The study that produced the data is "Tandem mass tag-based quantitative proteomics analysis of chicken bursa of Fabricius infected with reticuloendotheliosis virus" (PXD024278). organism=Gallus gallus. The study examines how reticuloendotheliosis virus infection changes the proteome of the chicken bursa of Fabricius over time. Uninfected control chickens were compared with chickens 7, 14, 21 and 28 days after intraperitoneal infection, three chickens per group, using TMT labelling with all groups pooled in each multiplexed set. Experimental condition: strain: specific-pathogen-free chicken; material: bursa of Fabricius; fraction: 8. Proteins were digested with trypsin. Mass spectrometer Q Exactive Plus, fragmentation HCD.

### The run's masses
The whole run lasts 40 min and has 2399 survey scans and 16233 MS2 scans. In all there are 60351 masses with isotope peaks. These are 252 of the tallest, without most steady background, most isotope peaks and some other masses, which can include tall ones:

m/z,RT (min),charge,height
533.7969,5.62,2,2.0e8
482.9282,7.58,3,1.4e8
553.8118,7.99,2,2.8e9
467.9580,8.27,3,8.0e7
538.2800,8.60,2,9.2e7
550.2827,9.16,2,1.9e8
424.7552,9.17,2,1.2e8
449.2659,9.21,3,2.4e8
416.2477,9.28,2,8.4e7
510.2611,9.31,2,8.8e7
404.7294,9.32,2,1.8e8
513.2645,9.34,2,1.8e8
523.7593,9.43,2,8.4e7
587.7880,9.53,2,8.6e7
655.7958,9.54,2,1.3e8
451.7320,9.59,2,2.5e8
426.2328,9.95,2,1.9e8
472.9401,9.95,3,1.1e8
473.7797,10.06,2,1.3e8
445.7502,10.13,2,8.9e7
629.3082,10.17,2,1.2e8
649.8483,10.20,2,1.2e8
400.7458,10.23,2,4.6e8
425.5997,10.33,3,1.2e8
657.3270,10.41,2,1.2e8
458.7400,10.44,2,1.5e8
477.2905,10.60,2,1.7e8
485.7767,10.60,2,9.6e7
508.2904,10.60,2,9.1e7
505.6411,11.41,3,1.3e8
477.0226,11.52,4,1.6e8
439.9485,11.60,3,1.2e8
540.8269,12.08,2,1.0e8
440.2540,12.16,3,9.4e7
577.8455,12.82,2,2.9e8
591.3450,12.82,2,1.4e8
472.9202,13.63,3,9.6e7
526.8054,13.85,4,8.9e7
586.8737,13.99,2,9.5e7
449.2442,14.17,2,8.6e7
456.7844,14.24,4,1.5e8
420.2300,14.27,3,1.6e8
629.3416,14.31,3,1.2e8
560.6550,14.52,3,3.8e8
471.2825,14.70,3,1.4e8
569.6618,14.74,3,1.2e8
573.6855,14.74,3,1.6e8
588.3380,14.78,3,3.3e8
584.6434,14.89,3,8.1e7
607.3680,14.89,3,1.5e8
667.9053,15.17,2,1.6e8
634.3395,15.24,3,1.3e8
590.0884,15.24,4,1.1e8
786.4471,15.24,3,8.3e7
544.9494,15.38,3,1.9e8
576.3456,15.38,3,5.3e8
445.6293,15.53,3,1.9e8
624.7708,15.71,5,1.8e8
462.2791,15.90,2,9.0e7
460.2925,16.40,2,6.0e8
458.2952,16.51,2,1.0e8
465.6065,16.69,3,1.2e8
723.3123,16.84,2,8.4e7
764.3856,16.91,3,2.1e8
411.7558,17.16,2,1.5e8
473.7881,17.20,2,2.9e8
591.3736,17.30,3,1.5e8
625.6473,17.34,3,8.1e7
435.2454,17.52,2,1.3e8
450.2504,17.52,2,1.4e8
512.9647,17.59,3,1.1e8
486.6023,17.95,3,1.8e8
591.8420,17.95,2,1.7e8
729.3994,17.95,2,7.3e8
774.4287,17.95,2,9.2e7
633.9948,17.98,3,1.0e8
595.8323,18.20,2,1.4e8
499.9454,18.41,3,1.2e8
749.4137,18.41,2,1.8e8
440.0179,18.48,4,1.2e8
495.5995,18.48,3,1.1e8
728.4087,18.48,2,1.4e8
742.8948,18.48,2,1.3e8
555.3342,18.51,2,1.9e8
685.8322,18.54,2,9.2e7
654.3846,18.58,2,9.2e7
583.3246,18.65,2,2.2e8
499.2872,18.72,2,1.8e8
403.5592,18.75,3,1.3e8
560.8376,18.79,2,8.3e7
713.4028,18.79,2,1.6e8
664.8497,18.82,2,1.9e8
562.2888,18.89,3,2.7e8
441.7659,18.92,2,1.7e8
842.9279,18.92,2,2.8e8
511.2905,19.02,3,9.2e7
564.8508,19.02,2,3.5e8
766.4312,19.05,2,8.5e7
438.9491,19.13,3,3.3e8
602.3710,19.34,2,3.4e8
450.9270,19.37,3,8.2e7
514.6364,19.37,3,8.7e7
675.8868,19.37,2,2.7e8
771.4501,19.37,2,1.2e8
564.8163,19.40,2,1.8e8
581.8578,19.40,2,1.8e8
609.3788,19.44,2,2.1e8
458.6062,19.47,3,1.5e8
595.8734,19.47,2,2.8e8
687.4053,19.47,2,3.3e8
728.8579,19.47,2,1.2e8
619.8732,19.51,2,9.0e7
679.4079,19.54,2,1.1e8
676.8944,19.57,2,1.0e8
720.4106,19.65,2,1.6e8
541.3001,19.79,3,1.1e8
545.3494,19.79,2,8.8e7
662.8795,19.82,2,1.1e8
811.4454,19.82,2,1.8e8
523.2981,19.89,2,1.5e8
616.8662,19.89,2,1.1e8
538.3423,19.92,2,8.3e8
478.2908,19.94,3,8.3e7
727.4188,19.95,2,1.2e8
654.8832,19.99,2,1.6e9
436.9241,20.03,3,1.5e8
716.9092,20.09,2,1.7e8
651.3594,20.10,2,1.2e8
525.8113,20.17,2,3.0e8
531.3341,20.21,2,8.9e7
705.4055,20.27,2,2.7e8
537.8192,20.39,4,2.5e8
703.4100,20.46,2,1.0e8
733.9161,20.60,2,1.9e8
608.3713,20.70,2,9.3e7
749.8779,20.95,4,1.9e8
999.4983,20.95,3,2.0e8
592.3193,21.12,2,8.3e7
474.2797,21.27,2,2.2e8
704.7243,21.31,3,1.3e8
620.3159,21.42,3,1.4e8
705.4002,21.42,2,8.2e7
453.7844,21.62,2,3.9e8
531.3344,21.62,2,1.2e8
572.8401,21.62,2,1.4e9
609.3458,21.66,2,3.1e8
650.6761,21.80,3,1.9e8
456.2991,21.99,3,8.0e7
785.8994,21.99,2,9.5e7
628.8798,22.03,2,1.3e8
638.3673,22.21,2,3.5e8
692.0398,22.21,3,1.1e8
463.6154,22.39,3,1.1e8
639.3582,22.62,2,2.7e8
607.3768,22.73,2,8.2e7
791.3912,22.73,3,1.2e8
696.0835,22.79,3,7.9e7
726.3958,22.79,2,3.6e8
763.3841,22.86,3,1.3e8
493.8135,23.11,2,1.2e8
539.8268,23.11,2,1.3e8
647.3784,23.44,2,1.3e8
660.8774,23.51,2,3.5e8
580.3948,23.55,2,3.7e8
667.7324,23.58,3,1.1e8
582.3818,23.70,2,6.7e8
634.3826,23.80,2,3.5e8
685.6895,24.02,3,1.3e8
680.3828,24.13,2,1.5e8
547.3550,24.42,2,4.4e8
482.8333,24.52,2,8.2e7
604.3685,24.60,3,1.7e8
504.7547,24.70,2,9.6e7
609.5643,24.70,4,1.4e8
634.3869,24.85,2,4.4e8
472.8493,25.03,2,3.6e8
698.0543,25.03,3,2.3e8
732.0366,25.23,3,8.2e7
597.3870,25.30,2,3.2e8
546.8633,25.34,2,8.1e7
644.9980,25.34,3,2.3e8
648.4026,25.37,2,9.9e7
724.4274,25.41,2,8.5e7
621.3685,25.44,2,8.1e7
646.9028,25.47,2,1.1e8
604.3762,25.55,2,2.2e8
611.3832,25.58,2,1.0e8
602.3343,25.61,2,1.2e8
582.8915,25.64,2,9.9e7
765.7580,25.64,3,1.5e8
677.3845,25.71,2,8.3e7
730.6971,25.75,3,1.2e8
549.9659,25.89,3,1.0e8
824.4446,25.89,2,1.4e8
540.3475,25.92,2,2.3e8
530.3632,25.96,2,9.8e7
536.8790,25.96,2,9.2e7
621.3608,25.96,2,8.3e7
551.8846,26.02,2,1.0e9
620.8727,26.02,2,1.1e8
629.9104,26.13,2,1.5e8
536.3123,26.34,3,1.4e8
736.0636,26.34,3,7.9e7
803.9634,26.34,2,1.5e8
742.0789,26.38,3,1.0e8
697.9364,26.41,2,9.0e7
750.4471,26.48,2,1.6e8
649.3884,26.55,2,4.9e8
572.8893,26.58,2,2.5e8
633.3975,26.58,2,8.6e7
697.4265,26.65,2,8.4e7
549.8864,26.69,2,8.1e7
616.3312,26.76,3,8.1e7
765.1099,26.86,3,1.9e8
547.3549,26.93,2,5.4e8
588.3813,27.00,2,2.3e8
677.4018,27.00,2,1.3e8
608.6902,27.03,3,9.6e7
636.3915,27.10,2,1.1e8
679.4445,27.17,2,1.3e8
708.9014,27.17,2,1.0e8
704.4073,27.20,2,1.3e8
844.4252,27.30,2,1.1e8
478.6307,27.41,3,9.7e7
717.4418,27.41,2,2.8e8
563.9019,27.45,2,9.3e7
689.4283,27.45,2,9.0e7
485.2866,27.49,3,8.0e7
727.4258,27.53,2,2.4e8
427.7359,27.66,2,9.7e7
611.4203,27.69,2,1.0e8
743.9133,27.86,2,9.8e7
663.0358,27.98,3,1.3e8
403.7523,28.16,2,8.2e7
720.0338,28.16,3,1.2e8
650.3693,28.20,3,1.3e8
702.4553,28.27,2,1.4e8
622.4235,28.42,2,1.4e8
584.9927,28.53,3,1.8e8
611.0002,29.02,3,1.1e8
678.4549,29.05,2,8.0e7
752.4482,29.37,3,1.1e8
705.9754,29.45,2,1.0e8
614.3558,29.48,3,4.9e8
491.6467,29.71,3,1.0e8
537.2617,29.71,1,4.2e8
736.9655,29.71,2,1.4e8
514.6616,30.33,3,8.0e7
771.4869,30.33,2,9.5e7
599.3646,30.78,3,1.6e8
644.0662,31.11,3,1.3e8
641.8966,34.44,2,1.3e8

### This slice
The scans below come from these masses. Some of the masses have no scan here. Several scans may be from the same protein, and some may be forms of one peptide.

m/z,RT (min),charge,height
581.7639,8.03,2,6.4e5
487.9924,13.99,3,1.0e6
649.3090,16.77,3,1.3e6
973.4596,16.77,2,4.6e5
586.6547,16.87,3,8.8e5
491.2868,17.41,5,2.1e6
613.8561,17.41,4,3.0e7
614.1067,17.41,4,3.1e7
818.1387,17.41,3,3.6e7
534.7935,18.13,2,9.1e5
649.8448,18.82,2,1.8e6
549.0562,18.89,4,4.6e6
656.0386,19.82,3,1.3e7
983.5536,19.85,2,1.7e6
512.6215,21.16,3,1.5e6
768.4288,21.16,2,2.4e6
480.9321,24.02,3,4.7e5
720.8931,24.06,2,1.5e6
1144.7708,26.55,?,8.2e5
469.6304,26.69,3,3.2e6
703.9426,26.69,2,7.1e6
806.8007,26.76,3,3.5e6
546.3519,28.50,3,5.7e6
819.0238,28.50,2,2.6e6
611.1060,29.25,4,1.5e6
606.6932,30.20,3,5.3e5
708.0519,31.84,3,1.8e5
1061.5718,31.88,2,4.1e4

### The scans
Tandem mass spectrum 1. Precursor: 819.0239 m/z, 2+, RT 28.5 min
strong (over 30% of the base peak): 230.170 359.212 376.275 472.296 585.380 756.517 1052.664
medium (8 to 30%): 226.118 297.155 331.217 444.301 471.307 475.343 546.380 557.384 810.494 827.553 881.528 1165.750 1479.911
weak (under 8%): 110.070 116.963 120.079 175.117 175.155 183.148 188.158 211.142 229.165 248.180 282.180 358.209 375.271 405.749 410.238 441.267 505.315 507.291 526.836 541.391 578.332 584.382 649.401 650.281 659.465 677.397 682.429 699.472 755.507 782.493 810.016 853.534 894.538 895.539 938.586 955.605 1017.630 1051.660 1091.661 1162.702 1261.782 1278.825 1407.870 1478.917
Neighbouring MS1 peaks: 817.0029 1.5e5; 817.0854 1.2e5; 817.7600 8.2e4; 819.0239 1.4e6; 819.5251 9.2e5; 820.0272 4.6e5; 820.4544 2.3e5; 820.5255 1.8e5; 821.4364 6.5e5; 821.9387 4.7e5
Best hit: [+229.1629]-EILPQAPIAVK[+229.1629], very high, 99%
Fragment assignments: {"183.148": "internal LP-CO", "211.142": "internal LP", "226.118": "internal PQ", "230.170": "tag ion", "282.180": "internal API", "297.155": "internal PQA", "331.217": "a(1)", "359.212": "b(1)", "376.275": "y(1)", "410.238": "internal LPQA", "444.301": "a(2)", "472.296": "b(2)", "475.343": "y(2)", "507.291": "internal PQAPI", "526.836": "y(8)^2", "546.380": "y(3)", "557.384": "a(3)", "578.332": "internal PQAPIA", "585.380": "b(3)", "659.465": "y(4)", "682.429": "b(4)", "756.517": "y(5)", "782.493": "a(5)", "810.016": "prec-H2O^2", "810.494": "b(5)", "827.553": "y(6)", "853.534": "a(6)", "881.528": "b(6)", "938.586": "y(7)-NH3", "955.605": "y(7)", "1052.664": "y(8)", "1091.661": "b(8)", "1162.702": "b(9)", "1165.750": "y(9)", "1278.825": "y(10)"}

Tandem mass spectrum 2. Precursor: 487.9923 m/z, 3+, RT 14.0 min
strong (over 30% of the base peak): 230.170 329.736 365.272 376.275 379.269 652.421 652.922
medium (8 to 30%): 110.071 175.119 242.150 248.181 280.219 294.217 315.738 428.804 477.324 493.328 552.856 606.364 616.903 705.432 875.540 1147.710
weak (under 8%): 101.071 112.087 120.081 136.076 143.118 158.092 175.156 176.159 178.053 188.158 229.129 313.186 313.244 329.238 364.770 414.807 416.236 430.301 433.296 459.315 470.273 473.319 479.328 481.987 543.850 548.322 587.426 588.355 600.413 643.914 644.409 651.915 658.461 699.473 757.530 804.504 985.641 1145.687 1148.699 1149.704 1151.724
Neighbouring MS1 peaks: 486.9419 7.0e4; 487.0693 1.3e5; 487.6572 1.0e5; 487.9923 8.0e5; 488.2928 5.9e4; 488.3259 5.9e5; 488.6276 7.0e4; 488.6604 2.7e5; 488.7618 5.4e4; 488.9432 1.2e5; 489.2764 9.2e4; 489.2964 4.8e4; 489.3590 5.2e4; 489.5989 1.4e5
Best hit: [+229.1629]-K[+229.1629]AVVETK[+229.1629], very high, 99%
Fragment assignments: {"230.170": "tag ion", "294.217": "b(1)^2", "329.736": "b(2)^2", "376.275": "y(1)", "379.269": "b(3)^2", "428.804": "b(4)^2", "459.315": "y(2)-H2O", "477.324": "y(2)", "481.987": "prec-H2O^3", "493.328": "b(5)^2", "543.850": "b(6)^2", "587.426": "b(1)", "588.355": "y(3)-H2O", "606.364": "y(3)", "658.461": "b(2)", "705.432": "y(4)", "757.530": "b(3)", "804.504": "y(5)", "875.540": "y(6)", "985.641": "b(5)"}

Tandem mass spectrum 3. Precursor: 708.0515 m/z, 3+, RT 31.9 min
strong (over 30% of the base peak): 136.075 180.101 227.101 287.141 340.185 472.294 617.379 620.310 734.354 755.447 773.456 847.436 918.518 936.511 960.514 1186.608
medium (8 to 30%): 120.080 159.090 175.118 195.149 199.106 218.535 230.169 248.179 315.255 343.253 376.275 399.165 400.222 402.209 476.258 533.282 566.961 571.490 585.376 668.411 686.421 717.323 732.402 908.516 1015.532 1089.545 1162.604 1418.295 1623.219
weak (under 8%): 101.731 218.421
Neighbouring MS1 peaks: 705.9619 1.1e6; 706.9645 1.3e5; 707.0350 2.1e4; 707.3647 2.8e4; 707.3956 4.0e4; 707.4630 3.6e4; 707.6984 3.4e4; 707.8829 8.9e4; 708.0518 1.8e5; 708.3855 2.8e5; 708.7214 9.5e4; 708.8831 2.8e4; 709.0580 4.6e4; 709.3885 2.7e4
Best hit: [+229.1629]-IEITSYPELINSGGPFR, very high, 99%
Fragment assignments: {"120.080": "Imm-F", "136.075": "Imm-Y", "175.118": "y(1)", "199.106": "internal PE-CO", "227.101": "internal PE", "230.169": "tag ion", "315.255": "a(1)", "340.185": "internal PEL", "343.253": "b(1)", "402.209": "y(3)-NH3", "472.294": "b(2)", "476.258": "y(4)", "533.282": "y(5)", "585.376": "b(3)", "620.310": "y(6)", "668.411": "b(4)-H2O", "686.421": "b(4)", "717.323": "y(7)-NH3", "734.354": "y(7)", "755.447": "b(5)-H2O", "773.456": "b(5)", "847.436": "y(8)", "908.516": "a(6)", "918.518": "b(6)-H2O", "936.511": "b(6)", "960.514": "y(9)", "1162.604": "b(8)", "1186.608": "y(11)"}

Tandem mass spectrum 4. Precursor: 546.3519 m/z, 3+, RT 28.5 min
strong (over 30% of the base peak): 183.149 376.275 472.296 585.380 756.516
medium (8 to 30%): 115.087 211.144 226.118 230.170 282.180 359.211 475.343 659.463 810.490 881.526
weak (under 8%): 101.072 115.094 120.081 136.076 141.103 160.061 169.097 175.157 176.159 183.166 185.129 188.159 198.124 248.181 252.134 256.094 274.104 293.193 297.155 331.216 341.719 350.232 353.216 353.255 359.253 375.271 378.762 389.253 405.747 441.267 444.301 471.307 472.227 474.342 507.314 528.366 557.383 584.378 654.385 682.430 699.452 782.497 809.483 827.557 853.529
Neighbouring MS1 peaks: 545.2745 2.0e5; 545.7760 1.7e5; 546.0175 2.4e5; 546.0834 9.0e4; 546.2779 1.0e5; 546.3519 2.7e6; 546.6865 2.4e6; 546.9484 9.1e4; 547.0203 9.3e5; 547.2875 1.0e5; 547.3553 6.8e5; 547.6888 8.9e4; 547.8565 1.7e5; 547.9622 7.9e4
Same neutral mass as scan 1, in a different charge state and at about the same time. Recurring here: that scan's b(4), b(5), b(6), y(1), y(2), y(4), y(5) and y(6).
Best hit: [+229.1629]-EILPQAPIAVK[+229.1629], very high, 99%
Fragment assignments: {"101.072": "Imm-Q", "141.103": "internal AP-CO", "169.097": "internal AP", "183.149": "internal LP-CO", "185.129": "internal IA", "198.124": "internal PQ-CO", "211.144": "internal LP", "226.118": "internal PQ", "230.170": "tag ion", "282.180": "internal API", "297.155": "internal PQA", "331.216": "a(1)", "353.216": "internal APIA", "359.211": "b(1)", "376.275": "y(1)", "378.762": "y(5)^2", "389.253": "y(9)^3", "444.301": "a(2)", "472.296": "b(2)", "475.343": "y(2)", "528.366": "y(3)-H2O", "557.383": "a(3)", "585.380": "b(3)", "659.463": "y(4)", "682.430": "b(4)", "756.516": "y(5)", "782.497": "a(5)", "810.490": "b(5)", "827.557": "y(6)", "853.529": "a(6)", "881.526": "b(6)"}

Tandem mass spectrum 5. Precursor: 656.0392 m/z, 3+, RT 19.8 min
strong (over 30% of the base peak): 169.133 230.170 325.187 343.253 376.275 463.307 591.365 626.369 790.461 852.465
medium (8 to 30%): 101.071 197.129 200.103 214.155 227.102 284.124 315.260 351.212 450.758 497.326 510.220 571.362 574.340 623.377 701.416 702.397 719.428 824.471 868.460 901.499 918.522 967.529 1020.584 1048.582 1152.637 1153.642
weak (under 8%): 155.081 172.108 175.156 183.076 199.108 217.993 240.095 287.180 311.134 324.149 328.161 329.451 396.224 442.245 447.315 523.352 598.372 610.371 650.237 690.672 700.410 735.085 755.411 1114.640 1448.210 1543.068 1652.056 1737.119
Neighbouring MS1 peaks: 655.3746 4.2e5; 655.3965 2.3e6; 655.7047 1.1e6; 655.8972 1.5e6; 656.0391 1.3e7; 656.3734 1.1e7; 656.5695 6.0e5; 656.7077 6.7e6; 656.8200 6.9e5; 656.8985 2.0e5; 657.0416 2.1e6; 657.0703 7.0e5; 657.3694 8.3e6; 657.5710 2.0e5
Best hit: [+229.1629]-LPGEPEPVQAQQSK[+229.1629], very high, 99%
Fragment assignments: {"101.071": "Imm-Q", "155.081": "internal PG", "169.133": "internal PV-CO", "172.108": "internal QA-CO", "197.129": "internal PV", "199.108": "internal EP-CO", "200.103": "internal QA", "227.102": "internal EP", "230.170": "tag ion", "284.124": "internal PGE", "287.180": "y(3)-H2O^2", "315.260": "a(1)", "325.187": "internal PVQ", "328.161": "internal QAQ", "343.253": "b(1)", "351.212": "y(4)-H2O^2", "376.275": "y(1)", "396.224": "internal PVQA", "450.758": "y(6)-H2O^2", "463.307": "y(2)", "497.326": "b(3)", "510.220": "internal PGEPE", "574.340": "y(3)-NH3", "591.365": "y(3)", "598.372": "a(4)", "626.369": "b(4)", "701.416": "y(4)-H2O", "702.397": "y(4)-NH3", "719.428": "y(4)", "790.461": "y(5)", "824.471": "a(6)", "852.465": "b(6)", "901.499": "y(6)-NH3", "918.522": "y(6)", "1020.584": "a(8)", "1048.582": "b(8)", "1114.640": "y(8)"}

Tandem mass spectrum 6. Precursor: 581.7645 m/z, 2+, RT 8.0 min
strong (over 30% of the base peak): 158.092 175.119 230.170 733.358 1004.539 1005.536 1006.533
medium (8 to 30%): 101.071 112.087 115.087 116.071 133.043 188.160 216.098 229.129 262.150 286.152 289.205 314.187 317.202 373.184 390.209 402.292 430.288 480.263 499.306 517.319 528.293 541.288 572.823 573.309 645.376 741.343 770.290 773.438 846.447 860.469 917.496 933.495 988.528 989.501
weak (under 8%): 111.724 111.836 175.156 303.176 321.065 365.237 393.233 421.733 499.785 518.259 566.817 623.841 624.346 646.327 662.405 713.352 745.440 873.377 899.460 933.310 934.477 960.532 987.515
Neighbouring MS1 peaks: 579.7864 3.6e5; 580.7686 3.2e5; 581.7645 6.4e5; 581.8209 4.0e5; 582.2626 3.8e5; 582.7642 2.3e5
Best hit: [+229.1629]-YSTC[+57.0215]C[+57.0215]SR, moderate, 75%; another sequence or form, very low, 25%
Fragment assignments: {"112.087": "Imm-R-NH3", "133.043": "Imm-C(cam)", "158.092": "y(1)-NH3", "175.119": "y(1)", "230.170": "tag ion", "262.150": "y(2)", "365.237": "a(1)", "393.233": "b(1)", "480.263": "b(2)", "713.352": "a(4)", "741.343": "b(4)", "770.290": "y(6)"}

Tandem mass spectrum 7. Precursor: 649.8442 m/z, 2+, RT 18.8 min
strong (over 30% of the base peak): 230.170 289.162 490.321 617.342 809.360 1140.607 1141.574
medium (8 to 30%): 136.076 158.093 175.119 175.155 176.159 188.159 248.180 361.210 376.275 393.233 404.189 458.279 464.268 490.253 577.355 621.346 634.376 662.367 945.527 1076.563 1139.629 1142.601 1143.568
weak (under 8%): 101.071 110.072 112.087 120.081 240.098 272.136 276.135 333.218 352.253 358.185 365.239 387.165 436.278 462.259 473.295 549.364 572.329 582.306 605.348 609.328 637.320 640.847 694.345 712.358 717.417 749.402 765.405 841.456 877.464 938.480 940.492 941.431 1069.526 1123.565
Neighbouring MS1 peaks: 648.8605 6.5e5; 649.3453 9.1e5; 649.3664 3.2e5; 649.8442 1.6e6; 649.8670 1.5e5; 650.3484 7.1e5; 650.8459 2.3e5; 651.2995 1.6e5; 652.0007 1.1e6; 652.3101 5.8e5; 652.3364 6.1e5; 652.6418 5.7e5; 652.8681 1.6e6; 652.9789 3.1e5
Best hit: unassigned

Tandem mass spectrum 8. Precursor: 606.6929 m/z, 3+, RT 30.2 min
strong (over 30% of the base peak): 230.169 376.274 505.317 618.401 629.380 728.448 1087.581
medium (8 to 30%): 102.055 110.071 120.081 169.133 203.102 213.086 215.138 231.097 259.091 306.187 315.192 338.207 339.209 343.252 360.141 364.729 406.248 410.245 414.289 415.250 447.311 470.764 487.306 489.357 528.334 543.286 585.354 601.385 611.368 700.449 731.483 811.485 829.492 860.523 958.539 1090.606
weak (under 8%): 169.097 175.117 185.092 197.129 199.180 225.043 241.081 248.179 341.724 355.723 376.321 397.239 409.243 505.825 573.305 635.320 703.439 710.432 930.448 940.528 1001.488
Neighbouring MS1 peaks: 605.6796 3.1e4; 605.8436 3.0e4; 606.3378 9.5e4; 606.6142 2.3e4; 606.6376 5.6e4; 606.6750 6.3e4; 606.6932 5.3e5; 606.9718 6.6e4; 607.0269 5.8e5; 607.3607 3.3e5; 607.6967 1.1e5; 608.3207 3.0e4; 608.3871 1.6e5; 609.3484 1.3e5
Best hit: [+229.1629]-DIC[+57.0215]RAIELLEK[+229.1629], low, 55%; another sequence or form, low, 45%
Fragment assignments: {"102.055": "Imm-E", "230.169": "tag ion", "376.274": "y(1)", "470.764": "b(6)-H2O^2", "487.306": "y(6)^2", "505.317": "y(2)", "618.401": "y(3)", "731.483": "y(4)", "860.523": "y(5)", "940.528": "b(6)-H2O", "958.539": "b(6)", "1087.581": "b(7)"}

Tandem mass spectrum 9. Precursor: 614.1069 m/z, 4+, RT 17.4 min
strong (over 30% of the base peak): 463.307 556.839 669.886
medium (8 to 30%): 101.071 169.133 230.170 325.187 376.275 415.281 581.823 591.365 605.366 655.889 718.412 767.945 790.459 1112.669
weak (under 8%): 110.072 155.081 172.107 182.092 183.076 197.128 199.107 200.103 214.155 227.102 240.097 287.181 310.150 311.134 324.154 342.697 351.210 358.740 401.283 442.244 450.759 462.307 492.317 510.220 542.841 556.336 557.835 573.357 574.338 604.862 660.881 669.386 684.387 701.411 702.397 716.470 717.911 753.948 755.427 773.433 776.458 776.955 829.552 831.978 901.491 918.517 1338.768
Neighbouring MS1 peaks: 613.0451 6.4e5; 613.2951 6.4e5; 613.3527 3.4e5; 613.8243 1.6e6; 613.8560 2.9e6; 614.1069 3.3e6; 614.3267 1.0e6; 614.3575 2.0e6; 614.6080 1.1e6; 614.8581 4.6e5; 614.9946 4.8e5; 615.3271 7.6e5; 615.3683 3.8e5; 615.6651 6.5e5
Best hit: [+229.1629]-EK[+229.1629]LPGEPEPVQAQQSK[+229.1629] selected as M+1, very high, 99%
Fragment assignments: {"101.071": "Imm-Q", "155.081": "internal PG", "169.133": "internal PV-CO", "172.107": "internal QA-CO", "197.128": "internal PV", "199.107": "internal EP-CO", "200.103": "internal QA", "227.102": "internal EP", "230.170": "tag ion", "287.181": "y(3)-H2O^2", "324.154": "internal PEP", "325.187": "internal PVQ", "351.210": "y(4)-H2O^2", "358.740": "b(2)^2", "376.275": "y(1)", "415.281": "b(3)^2", "450.759": "y(6)-H2O^2", "463.307": "y(2)", "492.317": "b(5)^2", "510.220": "internal PGEPE", "556.839": "b(6)^2", "573.357": "y(3)-H2O", "574.338": "y(3)-NH3", "591.365": "y(3)", "605.366": "b(7)^2", "660.881": "b(8)-H2O^2", "669.886": "b(8)^2", "701.411": "y(4)-H2O", "702.397": "y(4)-NH3", "716.470": "b(2)", "718.412": "b(9)^2", "767.945": "b(10)^2", "773.433": "y(5)-NH3", "790.459": "y(5)", "829.552": "b(3)", "831.978": "b(11)^2", "901.491": "y(6)-NH3", "918.517": "y(6)", "1112.669": "b(6)", "1338.768": "b(8)"}

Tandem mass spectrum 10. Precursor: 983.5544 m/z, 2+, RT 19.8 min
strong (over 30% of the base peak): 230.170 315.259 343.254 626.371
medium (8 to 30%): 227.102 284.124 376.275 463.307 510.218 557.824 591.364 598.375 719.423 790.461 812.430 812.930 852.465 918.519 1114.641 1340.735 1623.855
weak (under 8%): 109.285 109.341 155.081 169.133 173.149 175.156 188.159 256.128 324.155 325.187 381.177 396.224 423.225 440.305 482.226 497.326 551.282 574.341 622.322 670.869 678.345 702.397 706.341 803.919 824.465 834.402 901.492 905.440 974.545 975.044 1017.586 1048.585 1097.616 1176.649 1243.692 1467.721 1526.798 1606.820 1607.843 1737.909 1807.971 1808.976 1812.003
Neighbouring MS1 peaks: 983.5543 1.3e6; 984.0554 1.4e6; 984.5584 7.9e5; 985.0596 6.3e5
The same neutral mass as scan 5, in a different charge state and at about the same time. Recurring here: scan 5's b(8), y(1), y(2), y(3), y(4), y(5), y(6) and y(8).
Best hit: [+229.1629]-LPGEPEPVQAQQSK[+229.1629], very high, 99%
Fragment assignments: {"155.081": "internal PG", "227.102": "internal EP", "230.170": "tag ion", "284.124": "internal PGE", "315.259": "a(1)", "324.155": "internal PEP", "325.187": "internal PVQ", "343.254": "b(1)", "376.275": "y(1)", "381.177": "internal PGEP", "396.224": "internal PVQA", "423.225": "internal PEPV", "440.305": "b(2)", "463.307": "y(2)", "497.326": "b(3)", "510.218": "internal PGEPE", "551.282": "internal PEPVQ", "557.824": "y(8)^2", "574.341": "y(3)-NH3", "591.364": "y(3)", "598.375": "a(4)", "622.322": "internal PEPVQA", "626.371": "b(4)", "670.869": "y(10)^2", "702.397": "y(4)-NH3", "719.423": "y(4)", "790.461": "y(5)", "803.919": "y(13)-NH3^2", "812.430": "y(13)^2", "812.930": "y(13)^2+i", "824.465": "a(6)", "852.465": "b(6)", "901.492": "y(6)-NH3", "918.519": "y(6)", "974.545": "prec-H2O^2", "975.044": "prec-NH3^2", "1017.586": "y(7)", "1048.585": "b(8)", "1097.616": "y(8)-NH3", "1114.641": "y(8)", "1176.649": "b(9)", "1243.692": "y(9)", "1340.735": "y(10)", "1526.798": "y(12)", "1606.820": "y(13)-NH3", "1623.855": "y(13)"}

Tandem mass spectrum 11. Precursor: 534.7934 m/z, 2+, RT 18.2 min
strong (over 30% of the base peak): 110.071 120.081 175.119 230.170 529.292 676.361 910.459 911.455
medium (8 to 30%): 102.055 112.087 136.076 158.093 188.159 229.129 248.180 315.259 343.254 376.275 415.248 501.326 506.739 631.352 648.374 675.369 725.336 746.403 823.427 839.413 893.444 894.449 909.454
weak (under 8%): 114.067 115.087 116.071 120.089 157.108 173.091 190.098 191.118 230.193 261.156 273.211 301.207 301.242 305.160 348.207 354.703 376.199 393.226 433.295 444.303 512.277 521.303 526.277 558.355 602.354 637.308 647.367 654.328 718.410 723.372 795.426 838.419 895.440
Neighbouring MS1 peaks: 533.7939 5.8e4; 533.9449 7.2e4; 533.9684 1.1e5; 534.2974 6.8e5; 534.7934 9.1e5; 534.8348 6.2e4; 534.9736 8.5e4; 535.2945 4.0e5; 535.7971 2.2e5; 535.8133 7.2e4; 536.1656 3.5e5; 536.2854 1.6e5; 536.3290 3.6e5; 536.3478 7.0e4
Best hit: [+229.1629]-ANNFFAR, moderate, 70%; another sequence or form, very low, 30%
Fragment assignments: {"112.087": "Imm-R-NH3", "120.081": "Imm-F", "157.108": "y(1)-H2O", "158.093": "y(1)-NH3", "175.119": "y(1)", "229.129": "y(2)-NH3", "230.170": "tag ion", "273.211": "a(1)", "301.207": "b(1)", "376.199": "y(3)-NH3", "393.226": "y(3)", "415.248": "b(2)", "526.277": "prec-NH3^2", "529.292": "b(3)", "637.308": "y(5)-NH3", "654.328": "y(5)", "676.361": "b(4)", "823.427": "b(5)"}

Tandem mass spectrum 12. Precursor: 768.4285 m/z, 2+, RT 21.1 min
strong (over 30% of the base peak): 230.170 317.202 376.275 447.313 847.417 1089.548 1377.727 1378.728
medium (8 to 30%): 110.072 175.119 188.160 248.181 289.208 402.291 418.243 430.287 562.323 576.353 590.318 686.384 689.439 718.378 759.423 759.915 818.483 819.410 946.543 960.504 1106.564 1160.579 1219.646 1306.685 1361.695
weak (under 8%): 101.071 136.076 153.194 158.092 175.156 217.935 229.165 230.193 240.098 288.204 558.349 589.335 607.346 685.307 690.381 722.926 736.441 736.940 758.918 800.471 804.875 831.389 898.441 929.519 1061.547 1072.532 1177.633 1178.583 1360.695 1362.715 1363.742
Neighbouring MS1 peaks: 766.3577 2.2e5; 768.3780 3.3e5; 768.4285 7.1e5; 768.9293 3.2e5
Best hit: [+229.1629]-SLC[+57.0215]QELEAK[+229.1629], very high, 99%
Fragment assignments: {"101.071": "Imm-Q", "230.170": "tag ion", "289.208": "a(1)", "317.202": "b(1)", "376.275": "y(1)", "402.291": "a(2)", "430.287": "b(2)", "447.313": "y(2)", "558.349": "y(3)-H2O", "562.323": "a(3)", "576.353": "y(3)", "590.318": "b(3)", "689.439": "y(4)", "690.381": "a(4)", "718.378": "b(4)", "759.423": "prec-H2O^2", "759.915": "prec-NH3^2", "800.471": "y(5)-H2O", "818.483": "y(5)", "847.417": "b(5)", "929.519": "y(6)-NH3", "946.543": "y(6)", "960.504": "b(6)", "1061.547": "a(7)", "1089.548": "b(7)", "1106.564": "y(7)", "1160.579": "b(8)", "1219.646": "y(8)"}

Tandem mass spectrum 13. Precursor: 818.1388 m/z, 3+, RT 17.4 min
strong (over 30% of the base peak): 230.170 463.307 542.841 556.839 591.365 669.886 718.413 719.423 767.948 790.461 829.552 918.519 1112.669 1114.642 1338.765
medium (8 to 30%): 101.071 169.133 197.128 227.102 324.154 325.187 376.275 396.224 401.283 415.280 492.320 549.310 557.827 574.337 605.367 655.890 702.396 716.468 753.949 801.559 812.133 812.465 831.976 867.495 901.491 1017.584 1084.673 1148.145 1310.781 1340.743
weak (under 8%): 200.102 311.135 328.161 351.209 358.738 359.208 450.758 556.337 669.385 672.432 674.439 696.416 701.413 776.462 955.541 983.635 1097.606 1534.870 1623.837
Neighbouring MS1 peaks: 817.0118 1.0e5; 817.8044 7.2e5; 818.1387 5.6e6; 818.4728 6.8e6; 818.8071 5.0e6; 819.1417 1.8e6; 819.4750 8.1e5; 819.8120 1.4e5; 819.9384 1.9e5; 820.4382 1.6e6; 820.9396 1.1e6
Against scan 5, this peptide measures about 486.30 Da heavier. Recurring here: scan 5's y(1), y(2), y(3), y(4), y(5), y(6) and y(8). Shifted by that mass: scan 5's b(1) to 829.552 (b(3) here), b(3) to 983.635 (b(5) here), b(4) to 1112.669 (b(6) here), b(6) to 1338.765 (b(8) here).
Best hit: [+229.1629]-EK[+229.1629]LPGEPEPVQAQQSK[+229.1629], very high, 99%
Fragment assignments: {"101.071": "Imm-Q", "169.133": "internal PV-CO", "197.128": "internal PV", "200.102": "internal QA", "227.102": "internal EP", "230.170": "tag ion", "324.154": "internal PEP", "325.187": "internal PVQ", "328.161": "internal QAQ", "351.209": "y(4)-H2O^2", "358.738": "b(2)^2", "376.275": "y(1)", "396.224": "internal PVQA", "415.280": "b(3)^2", "450.758": "y(6)-H2O^2", "463.307": "y(2)", "492.320": "b(5)^2", "549.310": "y(8)-NH3^2", "556.839": "b(6)^2", "557.827": "y(8)^2", "574.337": "y(3)-NH3", "591.365": "y(3)", "605.367": "b(7)^2", "669.886": "b(8)^2", "701.413": "y(4)-H2O", "702.396": "y(4)-NH3", "716.468": "b(2)", "718.413": "b(9)^2", "719.423": "y(4)", "767.948": "b(10)^2", "790.461": "y(5)", "801.559": "a(3)", "812.133": "prec-H2O^3", "812.465": "prec-NH3^3", "829.552": "b(3)", "831.976": "b(11)^2", "867.495": "b(12)^2", "901.491": "y(6)-NH3", "918.519": "y(6)", "983.635": "b(5)", "1017.584": "y(7)", "1084.673": "a(6)", "1097.606": "y(8)-NH3", "1112.669": "b(6)", "1114.642": "y(8)", "1338.765": "b(8)", "1340.743": "y(10)", "1623.837": "y(13)"}

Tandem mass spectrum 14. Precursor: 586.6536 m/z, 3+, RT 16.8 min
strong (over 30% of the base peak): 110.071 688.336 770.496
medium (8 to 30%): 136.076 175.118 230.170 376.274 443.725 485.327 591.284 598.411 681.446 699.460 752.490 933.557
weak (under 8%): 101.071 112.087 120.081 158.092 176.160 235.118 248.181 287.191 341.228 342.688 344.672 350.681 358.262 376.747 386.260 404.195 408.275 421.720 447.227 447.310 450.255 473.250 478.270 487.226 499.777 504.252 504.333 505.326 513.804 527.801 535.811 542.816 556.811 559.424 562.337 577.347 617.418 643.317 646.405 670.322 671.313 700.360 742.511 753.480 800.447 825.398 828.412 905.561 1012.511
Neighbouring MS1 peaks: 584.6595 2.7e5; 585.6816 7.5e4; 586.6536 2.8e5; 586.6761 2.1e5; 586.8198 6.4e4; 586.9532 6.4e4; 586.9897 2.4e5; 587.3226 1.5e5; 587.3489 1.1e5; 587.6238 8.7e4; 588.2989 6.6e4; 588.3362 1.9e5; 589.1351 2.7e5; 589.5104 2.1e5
Best hit: [+229.1629]-GVVLTAYHPSGGTGGR, very high, 99%
Fragment assignments: {"110.071": "Imm-H", "112.087": "Imm-R-NH3", "136.076": "Imm-Y", "158.092": "y(1)-NH3", "175.118": "y(1)", "230.170": "tag ion", "235.118": "internal HP", "287.191": "b(1)", "344.672": "y(8)^2", "358.262": "a(2)", "386.260": "b(2)", "404.195": "y(9)-H2O^2", "447.227": "y(5)", "485.327": "b(3)", "487.226": "y(6)-NH3", "504.252": "y(6)", "535.811": "b(8)^2", "591.284": "y(7)", "598.411": "b(4)", "670.322": "y(8)-H2O", "671.313": "y(8)-NH3", "681.446": "b(5)-H2O", "688.336": "y(8)", "699.460": "b(5)", "752.490": "b(6)-H2O", "770.496": "b(6)", "825.398": "y(9)", "905.561": "a(7)", "933.557": "b(7)"}

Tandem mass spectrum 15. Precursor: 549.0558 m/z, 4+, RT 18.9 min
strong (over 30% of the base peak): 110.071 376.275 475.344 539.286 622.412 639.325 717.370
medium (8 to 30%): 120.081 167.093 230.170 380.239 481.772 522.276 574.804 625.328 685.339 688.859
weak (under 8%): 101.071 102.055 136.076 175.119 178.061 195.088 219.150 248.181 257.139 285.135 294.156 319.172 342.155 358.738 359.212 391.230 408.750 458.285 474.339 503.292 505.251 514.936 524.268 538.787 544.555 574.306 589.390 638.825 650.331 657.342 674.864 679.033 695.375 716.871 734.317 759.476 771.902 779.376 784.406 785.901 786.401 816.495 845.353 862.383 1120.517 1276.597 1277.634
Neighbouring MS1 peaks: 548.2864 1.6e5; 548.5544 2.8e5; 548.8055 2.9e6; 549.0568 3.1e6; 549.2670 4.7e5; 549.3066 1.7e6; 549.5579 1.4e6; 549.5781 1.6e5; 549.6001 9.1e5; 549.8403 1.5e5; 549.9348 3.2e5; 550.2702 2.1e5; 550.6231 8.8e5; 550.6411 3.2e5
Best hit: [+229.1629]-EK[+229.1629]MDDAEVGHFVK[+229.1629] selected as M+1, very high, 99%
Fragment assignments: {"102.055": "Imm-E", "110.071": "Imm-H", "120.081": "Imm-F", "167.093": "internal GH-CO", "195.088": "internal GH", "230.170": "tag ion", "257.139": "internal HF-CO", "285.135": "internal HF", "294.156": "internal VGH", "342.155": "internal GHF", "358.738": "b(2)^2", "359.212": "b(1)", "376.275": "y(1)", "380.239": "y(4)^2", "408.750": "y(5)^2", "458.285": "y(6)^2", "475.344": "y(2)", "481.772": "b(4)^2", "524.268": "b(10)^3", "539.286": "b(5)^2", "574.804": "b(6)^2", "622.412": "y(3)", "639.325": "b(7)^2", "688.859": "b(8)^2", "717.370": "b(9)^2", "759.476": "y(4)", "785.901": "b(10)^2", "786.401": "b(10)^2+i", "816.495": "y(5)", "1277.634": "b(7)"}

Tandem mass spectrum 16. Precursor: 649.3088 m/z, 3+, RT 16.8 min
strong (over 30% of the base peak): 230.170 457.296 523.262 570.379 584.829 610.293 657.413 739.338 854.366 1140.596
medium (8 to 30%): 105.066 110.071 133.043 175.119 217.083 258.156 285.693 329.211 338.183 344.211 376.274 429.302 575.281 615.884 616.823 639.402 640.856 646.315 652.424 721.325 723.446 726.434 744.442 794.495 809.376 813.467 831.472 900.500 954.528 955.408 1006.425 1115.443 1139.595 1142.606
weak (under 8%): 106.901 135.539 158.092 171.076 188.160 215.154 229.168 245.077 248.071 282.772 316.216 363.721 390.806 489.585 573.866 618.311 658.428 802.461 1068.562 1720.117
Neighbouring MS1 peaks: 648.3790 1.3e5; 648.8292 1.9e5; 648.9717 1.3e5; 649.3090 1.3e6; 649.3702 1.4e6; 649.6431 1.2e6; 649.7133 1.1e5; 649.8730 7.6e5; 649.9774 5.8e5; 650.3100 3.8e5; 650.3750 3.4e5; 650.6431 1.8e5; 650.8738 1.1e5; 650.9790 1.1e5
Best hit: [+229.1629]-NILSSSC[+57.0215]TDESGQYR, very high, 99%
Fragment assignments: {"133.043": "Imm-C(cam)", "158.092": "y(1)-NH3", "175.119": "y(1)", "217.083": "internal TD", "230.170": "tag ion", "245.077": "internal DE", "248.071": "internal SC[+57.0215]", "316.216": "a(1)", "338.183": "y(2)", "344.211": "b(1)", "429.302": "a(2)", "457.296": "b(2)", "523.262": "y(4)", "570.379": "b(3)", "610.293": "y(5)", "639.402": "b(4)-H2O", "657.413": "b(4)", "721.325": "y(6)-H2O", "726.434": "b(5)-H2O", "739.338": "y(6)", "744.442": "b(5)", "813.467": "b(6)-H2O", "831.472": "b(6)", "854.366": "y(7)", "955.408": "y(8)", "1115.443": "y(9)"}

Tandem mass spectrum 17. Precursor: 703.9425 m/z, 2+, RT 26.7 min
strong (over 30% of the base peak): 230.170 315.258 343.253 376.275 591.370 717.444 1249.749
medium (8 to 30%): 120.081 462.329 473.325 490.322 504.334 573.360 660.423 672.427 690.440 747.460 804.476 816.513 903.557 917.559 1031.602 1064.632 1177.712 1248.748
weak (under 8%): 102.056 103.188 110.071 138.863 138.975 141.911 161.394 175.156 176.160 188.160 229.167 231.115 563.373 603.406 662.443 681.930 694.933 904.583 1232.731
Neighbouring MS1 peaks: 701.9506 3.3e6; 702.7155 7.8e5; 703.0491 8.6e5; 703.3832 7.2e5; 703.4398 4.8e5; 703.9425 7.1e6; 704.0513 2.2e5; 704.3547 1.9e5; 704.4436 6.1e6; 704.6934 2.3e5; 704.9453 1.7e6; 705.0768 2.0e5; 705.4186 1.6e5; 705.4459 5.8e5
Best hit: [+229.1629]-LFTVGGVQK[+229.1629], very high, 99%
Fragment assignments: {"120.081": "Imm-F", "230.170": "tag ion", "315.258": "a(1)", "343.253": "b(1)", "376.275": "y(1)", "462.329": "a(2)", "490.322": "b(2)", "504.334": "y(2)", "563.373": "a(3)", "573.360": "b(3)-H2O", "591.370": "b(3)", "603.406": "y(3)", "660.423": "y(4)", "662.443": "a(4)", "672.427": "b(4)-H2O", "690.440": "b(4)", "694.933": "prec-H2O^2", "717.444": "y(5)", "747.460": "b(5)", "804.476": "b(6)", "816.513": "y(6)", "903.557": "b(7)", "917.559": "y(7)", "1031.602": "b(8)", "1064.632": "y(8)"}

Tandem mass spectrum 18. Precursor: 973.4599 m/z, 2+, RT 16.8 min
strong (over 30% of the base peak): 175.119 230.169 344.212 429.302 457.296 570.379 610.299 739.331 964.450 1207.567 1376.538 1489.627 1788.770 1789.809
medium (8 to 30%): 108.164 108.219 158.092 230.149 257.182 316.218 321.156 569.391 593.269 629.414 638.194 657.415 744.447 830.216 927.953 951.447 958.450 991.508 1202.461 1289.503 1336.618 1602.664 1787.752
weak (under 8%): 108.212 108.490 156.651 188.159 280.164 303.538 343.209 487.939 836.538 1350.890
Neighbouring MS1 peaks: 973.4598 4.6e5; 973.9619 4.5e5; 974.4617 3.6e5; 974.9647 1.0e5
Same neutral mass as scan 16, at another charge and at about the same time. Shared peaks include that scan's b(1), b(2), b(3), b(4), b(5), y(1), y(5) and y(6).
Best hit: [+229.1629]-NILSSSC[+57.0215]TDESGQYR, very high, 99%
Fragment assignments: {"158.092": "y(1)-NH3", "175.119": "y(1)", "230.169": "tag ion", "316.218": "a(1)", "321.156": "y(2)-NH3", "344.212": "b(1)", "429.302": "a(2)", "457.296": "b(2)", "570.379": "b(3)", "593.269": "y(5)-NH3", "610.299": "y(5)", "629.414": "a(4)", "657.415": "b(4)", "739.331": "y(6)", "744.447": "b(5)", "964.450": "prec-H2O^2", "991.508": "b(7)", "1202.461": "y(10)", "1207.567": "b(9)", "1289.503": "y(11)", "1336.618": "b(10)", "1376.538": "y(12)", "1489.627": "y(13)"}

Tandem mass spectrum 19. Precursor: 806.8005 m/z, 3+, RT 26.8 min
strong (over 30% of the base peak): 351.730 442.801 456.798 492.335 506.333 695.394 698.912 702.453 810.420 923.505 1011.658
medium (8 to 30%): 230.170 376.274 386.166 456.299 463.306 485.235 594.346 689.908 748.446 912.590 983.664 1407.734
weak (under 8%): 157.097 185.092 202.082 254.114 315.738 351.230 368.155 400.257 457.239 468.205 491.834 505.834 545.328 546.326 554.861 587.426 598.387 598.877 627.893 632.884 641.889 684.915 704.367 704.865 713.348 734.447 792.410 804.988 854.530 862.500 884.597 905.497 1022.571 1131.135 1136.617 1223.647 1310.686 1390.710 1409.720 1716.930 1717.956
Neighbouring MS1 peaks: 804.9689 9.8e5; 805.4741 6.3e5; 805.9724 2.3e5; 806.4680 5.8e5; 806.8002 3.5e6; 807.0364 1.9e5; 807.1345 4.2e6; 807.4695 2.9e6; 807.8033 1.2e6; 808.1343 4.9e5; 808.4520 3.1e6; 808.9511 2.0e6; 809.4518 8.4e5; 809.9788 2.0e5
Best hit: [+229.1629]-K[+229.1629]DPLVPSSNVLDTMSK[+229.1629], very high, 99%
Fragment assignments: {"157.097": "internal PS-CO", "185.092": "internal PS", "202.082": "internal SN", "230.170": "tag ion", "351.730": "b(2)^2", "376.274": "y(1)", "386.166": "internal PSSN", "400.257": "b(3)^2", "456.798": "b(4)^2", "463.306": "y(2)", "485.235": "internal PSSNV", "506.333": "b(5)^2", "554.861": "b(6)^2", "587.426": "b(1)", "594.346": "y(3)", "632.884": "b(8)-H2O^2", "641.889": "b(8)^2", "689.908": "b(9)-H2O^2", "695.394": "y(4)", "698.912": "b(9)^2", "702.453": "b(2)", "704.367": "y(11)^2", "704.865": "y(11)^2+i", "748.446": "b(10)^2", "792.410": "y(5)-H2O", "804.988": "b(11)^2", "810.420": "y(5)", "862.500": "b(12)^2", "884.597": "a(4)", "905.497": "y(6)-H2O", "912.590": "b(4)", "923.505": "y(6)", "983.664": "a(5)", "1011.658": "b(5)", "1022.571": "y(7)", "1136.617": "y(8)", "1223.647": "y(9)", "1310.686": "y(10)", "1390.710": "y(11)-NH3", "1407.734": "y(11)", "1716.930": "y(14)"}

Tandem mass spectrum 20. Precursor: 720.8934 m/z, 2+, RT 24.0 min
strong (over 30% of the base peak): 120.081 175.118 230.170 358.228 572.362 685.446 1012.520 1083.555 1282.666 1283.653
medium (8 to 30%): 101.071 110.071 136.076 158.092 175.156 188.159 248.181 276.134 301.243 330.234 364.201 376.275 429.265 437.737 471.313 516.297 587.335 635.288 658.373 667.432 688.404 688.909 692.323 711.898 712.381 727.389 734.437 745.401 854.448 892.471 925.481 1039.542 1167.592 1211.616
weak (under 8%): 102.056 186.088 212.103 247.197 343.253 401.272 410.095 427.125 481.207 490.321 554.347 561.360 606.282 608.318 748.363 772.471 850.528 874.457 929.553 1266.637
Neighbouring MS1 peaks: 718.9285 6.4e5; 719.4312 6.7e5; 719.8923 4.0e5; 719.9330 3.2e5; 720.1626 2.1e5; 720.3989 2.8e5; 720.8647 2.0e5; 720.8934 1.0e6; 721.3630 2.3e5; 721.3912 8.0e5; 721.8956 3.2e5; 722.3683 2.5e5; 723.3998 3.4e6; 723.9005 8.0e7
Best hit: [+229.1629]-QASAASFFQVR, very high, 99%
Fragment assignments: {"101.071": "Imm-Q", "120.081": "Imm-F", "158.092": "y(1)-NH3", "175.118": "y(1)", "230.170": "tag ion", "276.134": "internal FQ", "330.234": "a(1)", "358.228": "b(1)", "401.272": "a(2)", "429.265": "b(2)", "516.297": "b(3)", "587.335": "b(4)", "658.373": "b(5)", "712.381": "prec-NH3^2", "727.389": "b(6)-H2O", "745.401": "b(6)", "854.448": "y(7)", "874.457": "b(7)-H2O", "892.471": "b(7)", "925.481": "y(8)", "1012.520": "y(9)", "1039.542": "b(8)", "1083.555": "y(10)", "1167.592": "b(9)"}

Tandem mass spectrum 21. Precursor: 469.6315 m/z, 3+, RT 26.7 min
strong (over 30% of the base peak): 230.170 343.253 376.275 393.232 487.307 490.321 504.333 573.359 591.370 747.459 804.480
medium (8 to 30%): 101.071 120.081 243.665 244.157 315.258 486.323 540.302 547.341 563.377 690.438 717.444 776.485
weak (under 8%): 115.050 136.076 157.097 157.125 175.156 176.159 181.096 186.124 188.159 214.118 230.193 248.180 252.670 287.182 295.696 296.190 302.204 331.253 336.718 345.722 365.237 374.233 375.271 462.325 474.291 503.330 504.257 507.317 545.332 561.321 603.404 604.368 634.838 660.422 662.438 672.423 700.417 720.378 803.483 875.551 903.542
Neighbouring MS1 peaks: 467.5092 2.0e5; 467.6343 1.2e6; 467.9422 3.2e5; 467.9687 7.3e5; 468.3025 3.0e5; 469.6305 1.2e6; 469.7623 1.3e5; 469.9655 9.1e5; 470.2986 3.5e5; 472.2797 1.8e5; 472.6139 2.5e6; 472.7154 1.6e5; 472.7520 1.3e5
Same neutral mass as scan 17, at another charge and at about the same time. Shared peaks include that scan's b(5), b(6), b(7), y(1), y(2), y(3), y(4) and y(5).
Best hit: [+229.1629]-LFTVGGVQK[+229.1629], very high, 99%
Fragment assignments: {"101.071": "Imm-Q", "115.050": "internal GG", "120.081": "Imm-F", "157.097": "internal VG", "214.118": "internal VGG", "230.170": "tag ion", "244.157": "y(2)-NH3^2", "252.670": "y(2)^2", "302.204": "y(3)^2", "315.258": "a(1)", "343.253": "b(1)", "376.275": "y(1)", "462.325": "a(2)", "486.323": "y(2)-H2O", "487.307": "y(2)-NH3", "490.321": "b(2)", "504.333": "y(2)", "563.377": "a(3)", "573.359": "b(3)-H2O", "591.370": "b(3)", "603.404": "y(3)", "660.422": "y(4)", "662.438": "a(4)", "672.423": "b(4)-H2O", "690.438": "b(4)", "700.417": "y(5)-NH3", "717.444": "y(5)", "747.459": "b(5)", "776.485": "a(6)", "804.480": "b(6)", "875.551": "a(7)", "903.542": "b(7)"}

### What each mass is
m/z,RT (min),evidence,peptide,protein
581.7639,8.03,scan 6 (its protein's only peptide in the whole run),[+229.1629]-YSTC[+57.0215]C[+57.0215]SR (uncertain),"POGZ, if the peptide is right (rests on one peptide)"
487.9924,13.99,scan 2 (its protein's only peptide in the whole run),[+229.1629]-K[+229.1629]AVVETK[+229.1629],COL17A1 (rests on one peptide)
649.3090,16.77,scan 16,[+229.1629]-NILSSSC[+57.0215]TDESGQYR,GANC
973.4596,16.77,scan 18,[+229.1629]-NILSSSC[+57.0215]TDESGQYR,GANC
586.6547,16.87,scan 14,[+229.1629]-GVVLTAYHPSGGTGGR,ARHGAP18
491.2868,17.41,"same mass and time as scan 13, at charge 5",[+229.1629]-EK[+229.1629]LPGEPEPVQAQQSK[+229.1629],EIF3G
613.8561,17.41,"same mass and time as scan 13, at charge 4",[+229.1629]-EK[+229.1629]LPGEPEPVQAQQSK[+229.1629],EIF3G
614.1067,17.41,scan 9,[+229.1629]-EK[+229.1629]LPGEPEPVQAQQSK[+229.1629] selected as M+1,EIF3G
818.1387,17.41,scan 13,[+229.1629]-EK[+229.1629]LPGEPEPVQAQQSK[+229.1629],EIF3G
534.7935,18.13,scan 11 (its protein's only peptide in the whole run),[+229.1629]-ANNFFAR (uncertain),"CDC42EP1, if the peptide is right (rests on one peptide)"
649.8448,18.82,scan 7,unlabelled,-
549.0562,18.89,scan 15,[+229.1629]-EK[+229.1629]MDDAEVGHFVK[+229.1629] selected as M+1,ECHDC2
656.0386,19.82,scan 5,[+229.1629]-LPGEPEPVQAQQSK[+229.1629],EIF3G
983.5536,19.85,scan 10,[+229.1629]-LPGEPEPVQAQQSK[+229.1629],EIF3G
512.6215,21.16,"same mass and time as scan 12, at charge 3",[+229.1629]-SLC[+57.0215]QELEAK[+229.1629],ARHGAP18
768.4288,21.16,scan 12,[+229.1629]-SLC[+57.0215]QELEAK[+229.1629],ARHGAP18
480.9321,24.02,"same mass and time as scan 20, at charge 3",[+229.1629]-QASAASFFQVR,WDHD1
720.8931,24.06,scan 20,[+229.1629]-QASAASFFQVR,WDHD1
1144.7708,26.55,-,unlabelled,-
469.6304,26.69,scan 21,[+229.1629]-LFTVGGVQK[+229.1629],WDHD1
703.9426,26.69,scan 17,[+229.1629]-LFTVGGVQK[+229.1629],WDHD1
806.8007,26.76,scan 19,[+229.1629]-K[+229.1629]DPLVPSSNVLDTMSK[+229.1629],WDHD1
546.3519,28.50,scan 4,[+229.1629]-EILPQAPIAVK[+229.1629],ECHDC2
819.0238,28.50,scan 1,[+229.1629]-EILPQAPIAVK[+229.1629],ECHDC2
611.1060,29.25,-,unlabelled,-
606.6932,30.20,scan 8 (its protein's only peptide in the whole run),[+229.1629]-DIC[+57.0215]RAIELLEK[+229.1629] (uncertain),"LIN7C, if the peptide is right (rests on one peptide)"
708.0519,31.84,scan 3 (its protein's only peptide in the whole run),[+229.1629]-IEITSYPELINSGGPFR,NFATC2 (rests on one peptide)
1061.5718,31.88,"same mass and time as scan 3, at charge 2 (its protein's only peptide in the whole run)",[+229.1629]-IEITSYPELINSGGPFR,NFATC2 (rests on one peptide)

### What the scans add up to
- Scans 1, 4 and 15: 2 peptides of Enoyl-CoA hydratase domain containing 2 (ECHDC2, F1NSS6). These scans cover residues 94-106 and 224-234 of its 286 residues.
- Scans 5, 9, 10 and 13: 2 peptides of Eukaryotic translation initiation factor 3 subunit G (EIF3G, A0A3Q2UCF3). These scans cover residues 178-193 of its 304 residues.
- Scans 12 and 14: 2 peptides of Rho GTPase-activating protein 18 (ARHGAP18, A0A1D5PSK2). These scans cover residues 9-24 and 362-370 of its 652 residues.
- Scans 17, 19, 20 and 21: 3 peptides of WD repeat and HMG-box DNA-binding protein 1 (WDHD1, A0A1D5PDL4). These scans cover residues 550-558, 922-937 and 967-977 of its 1123 residues.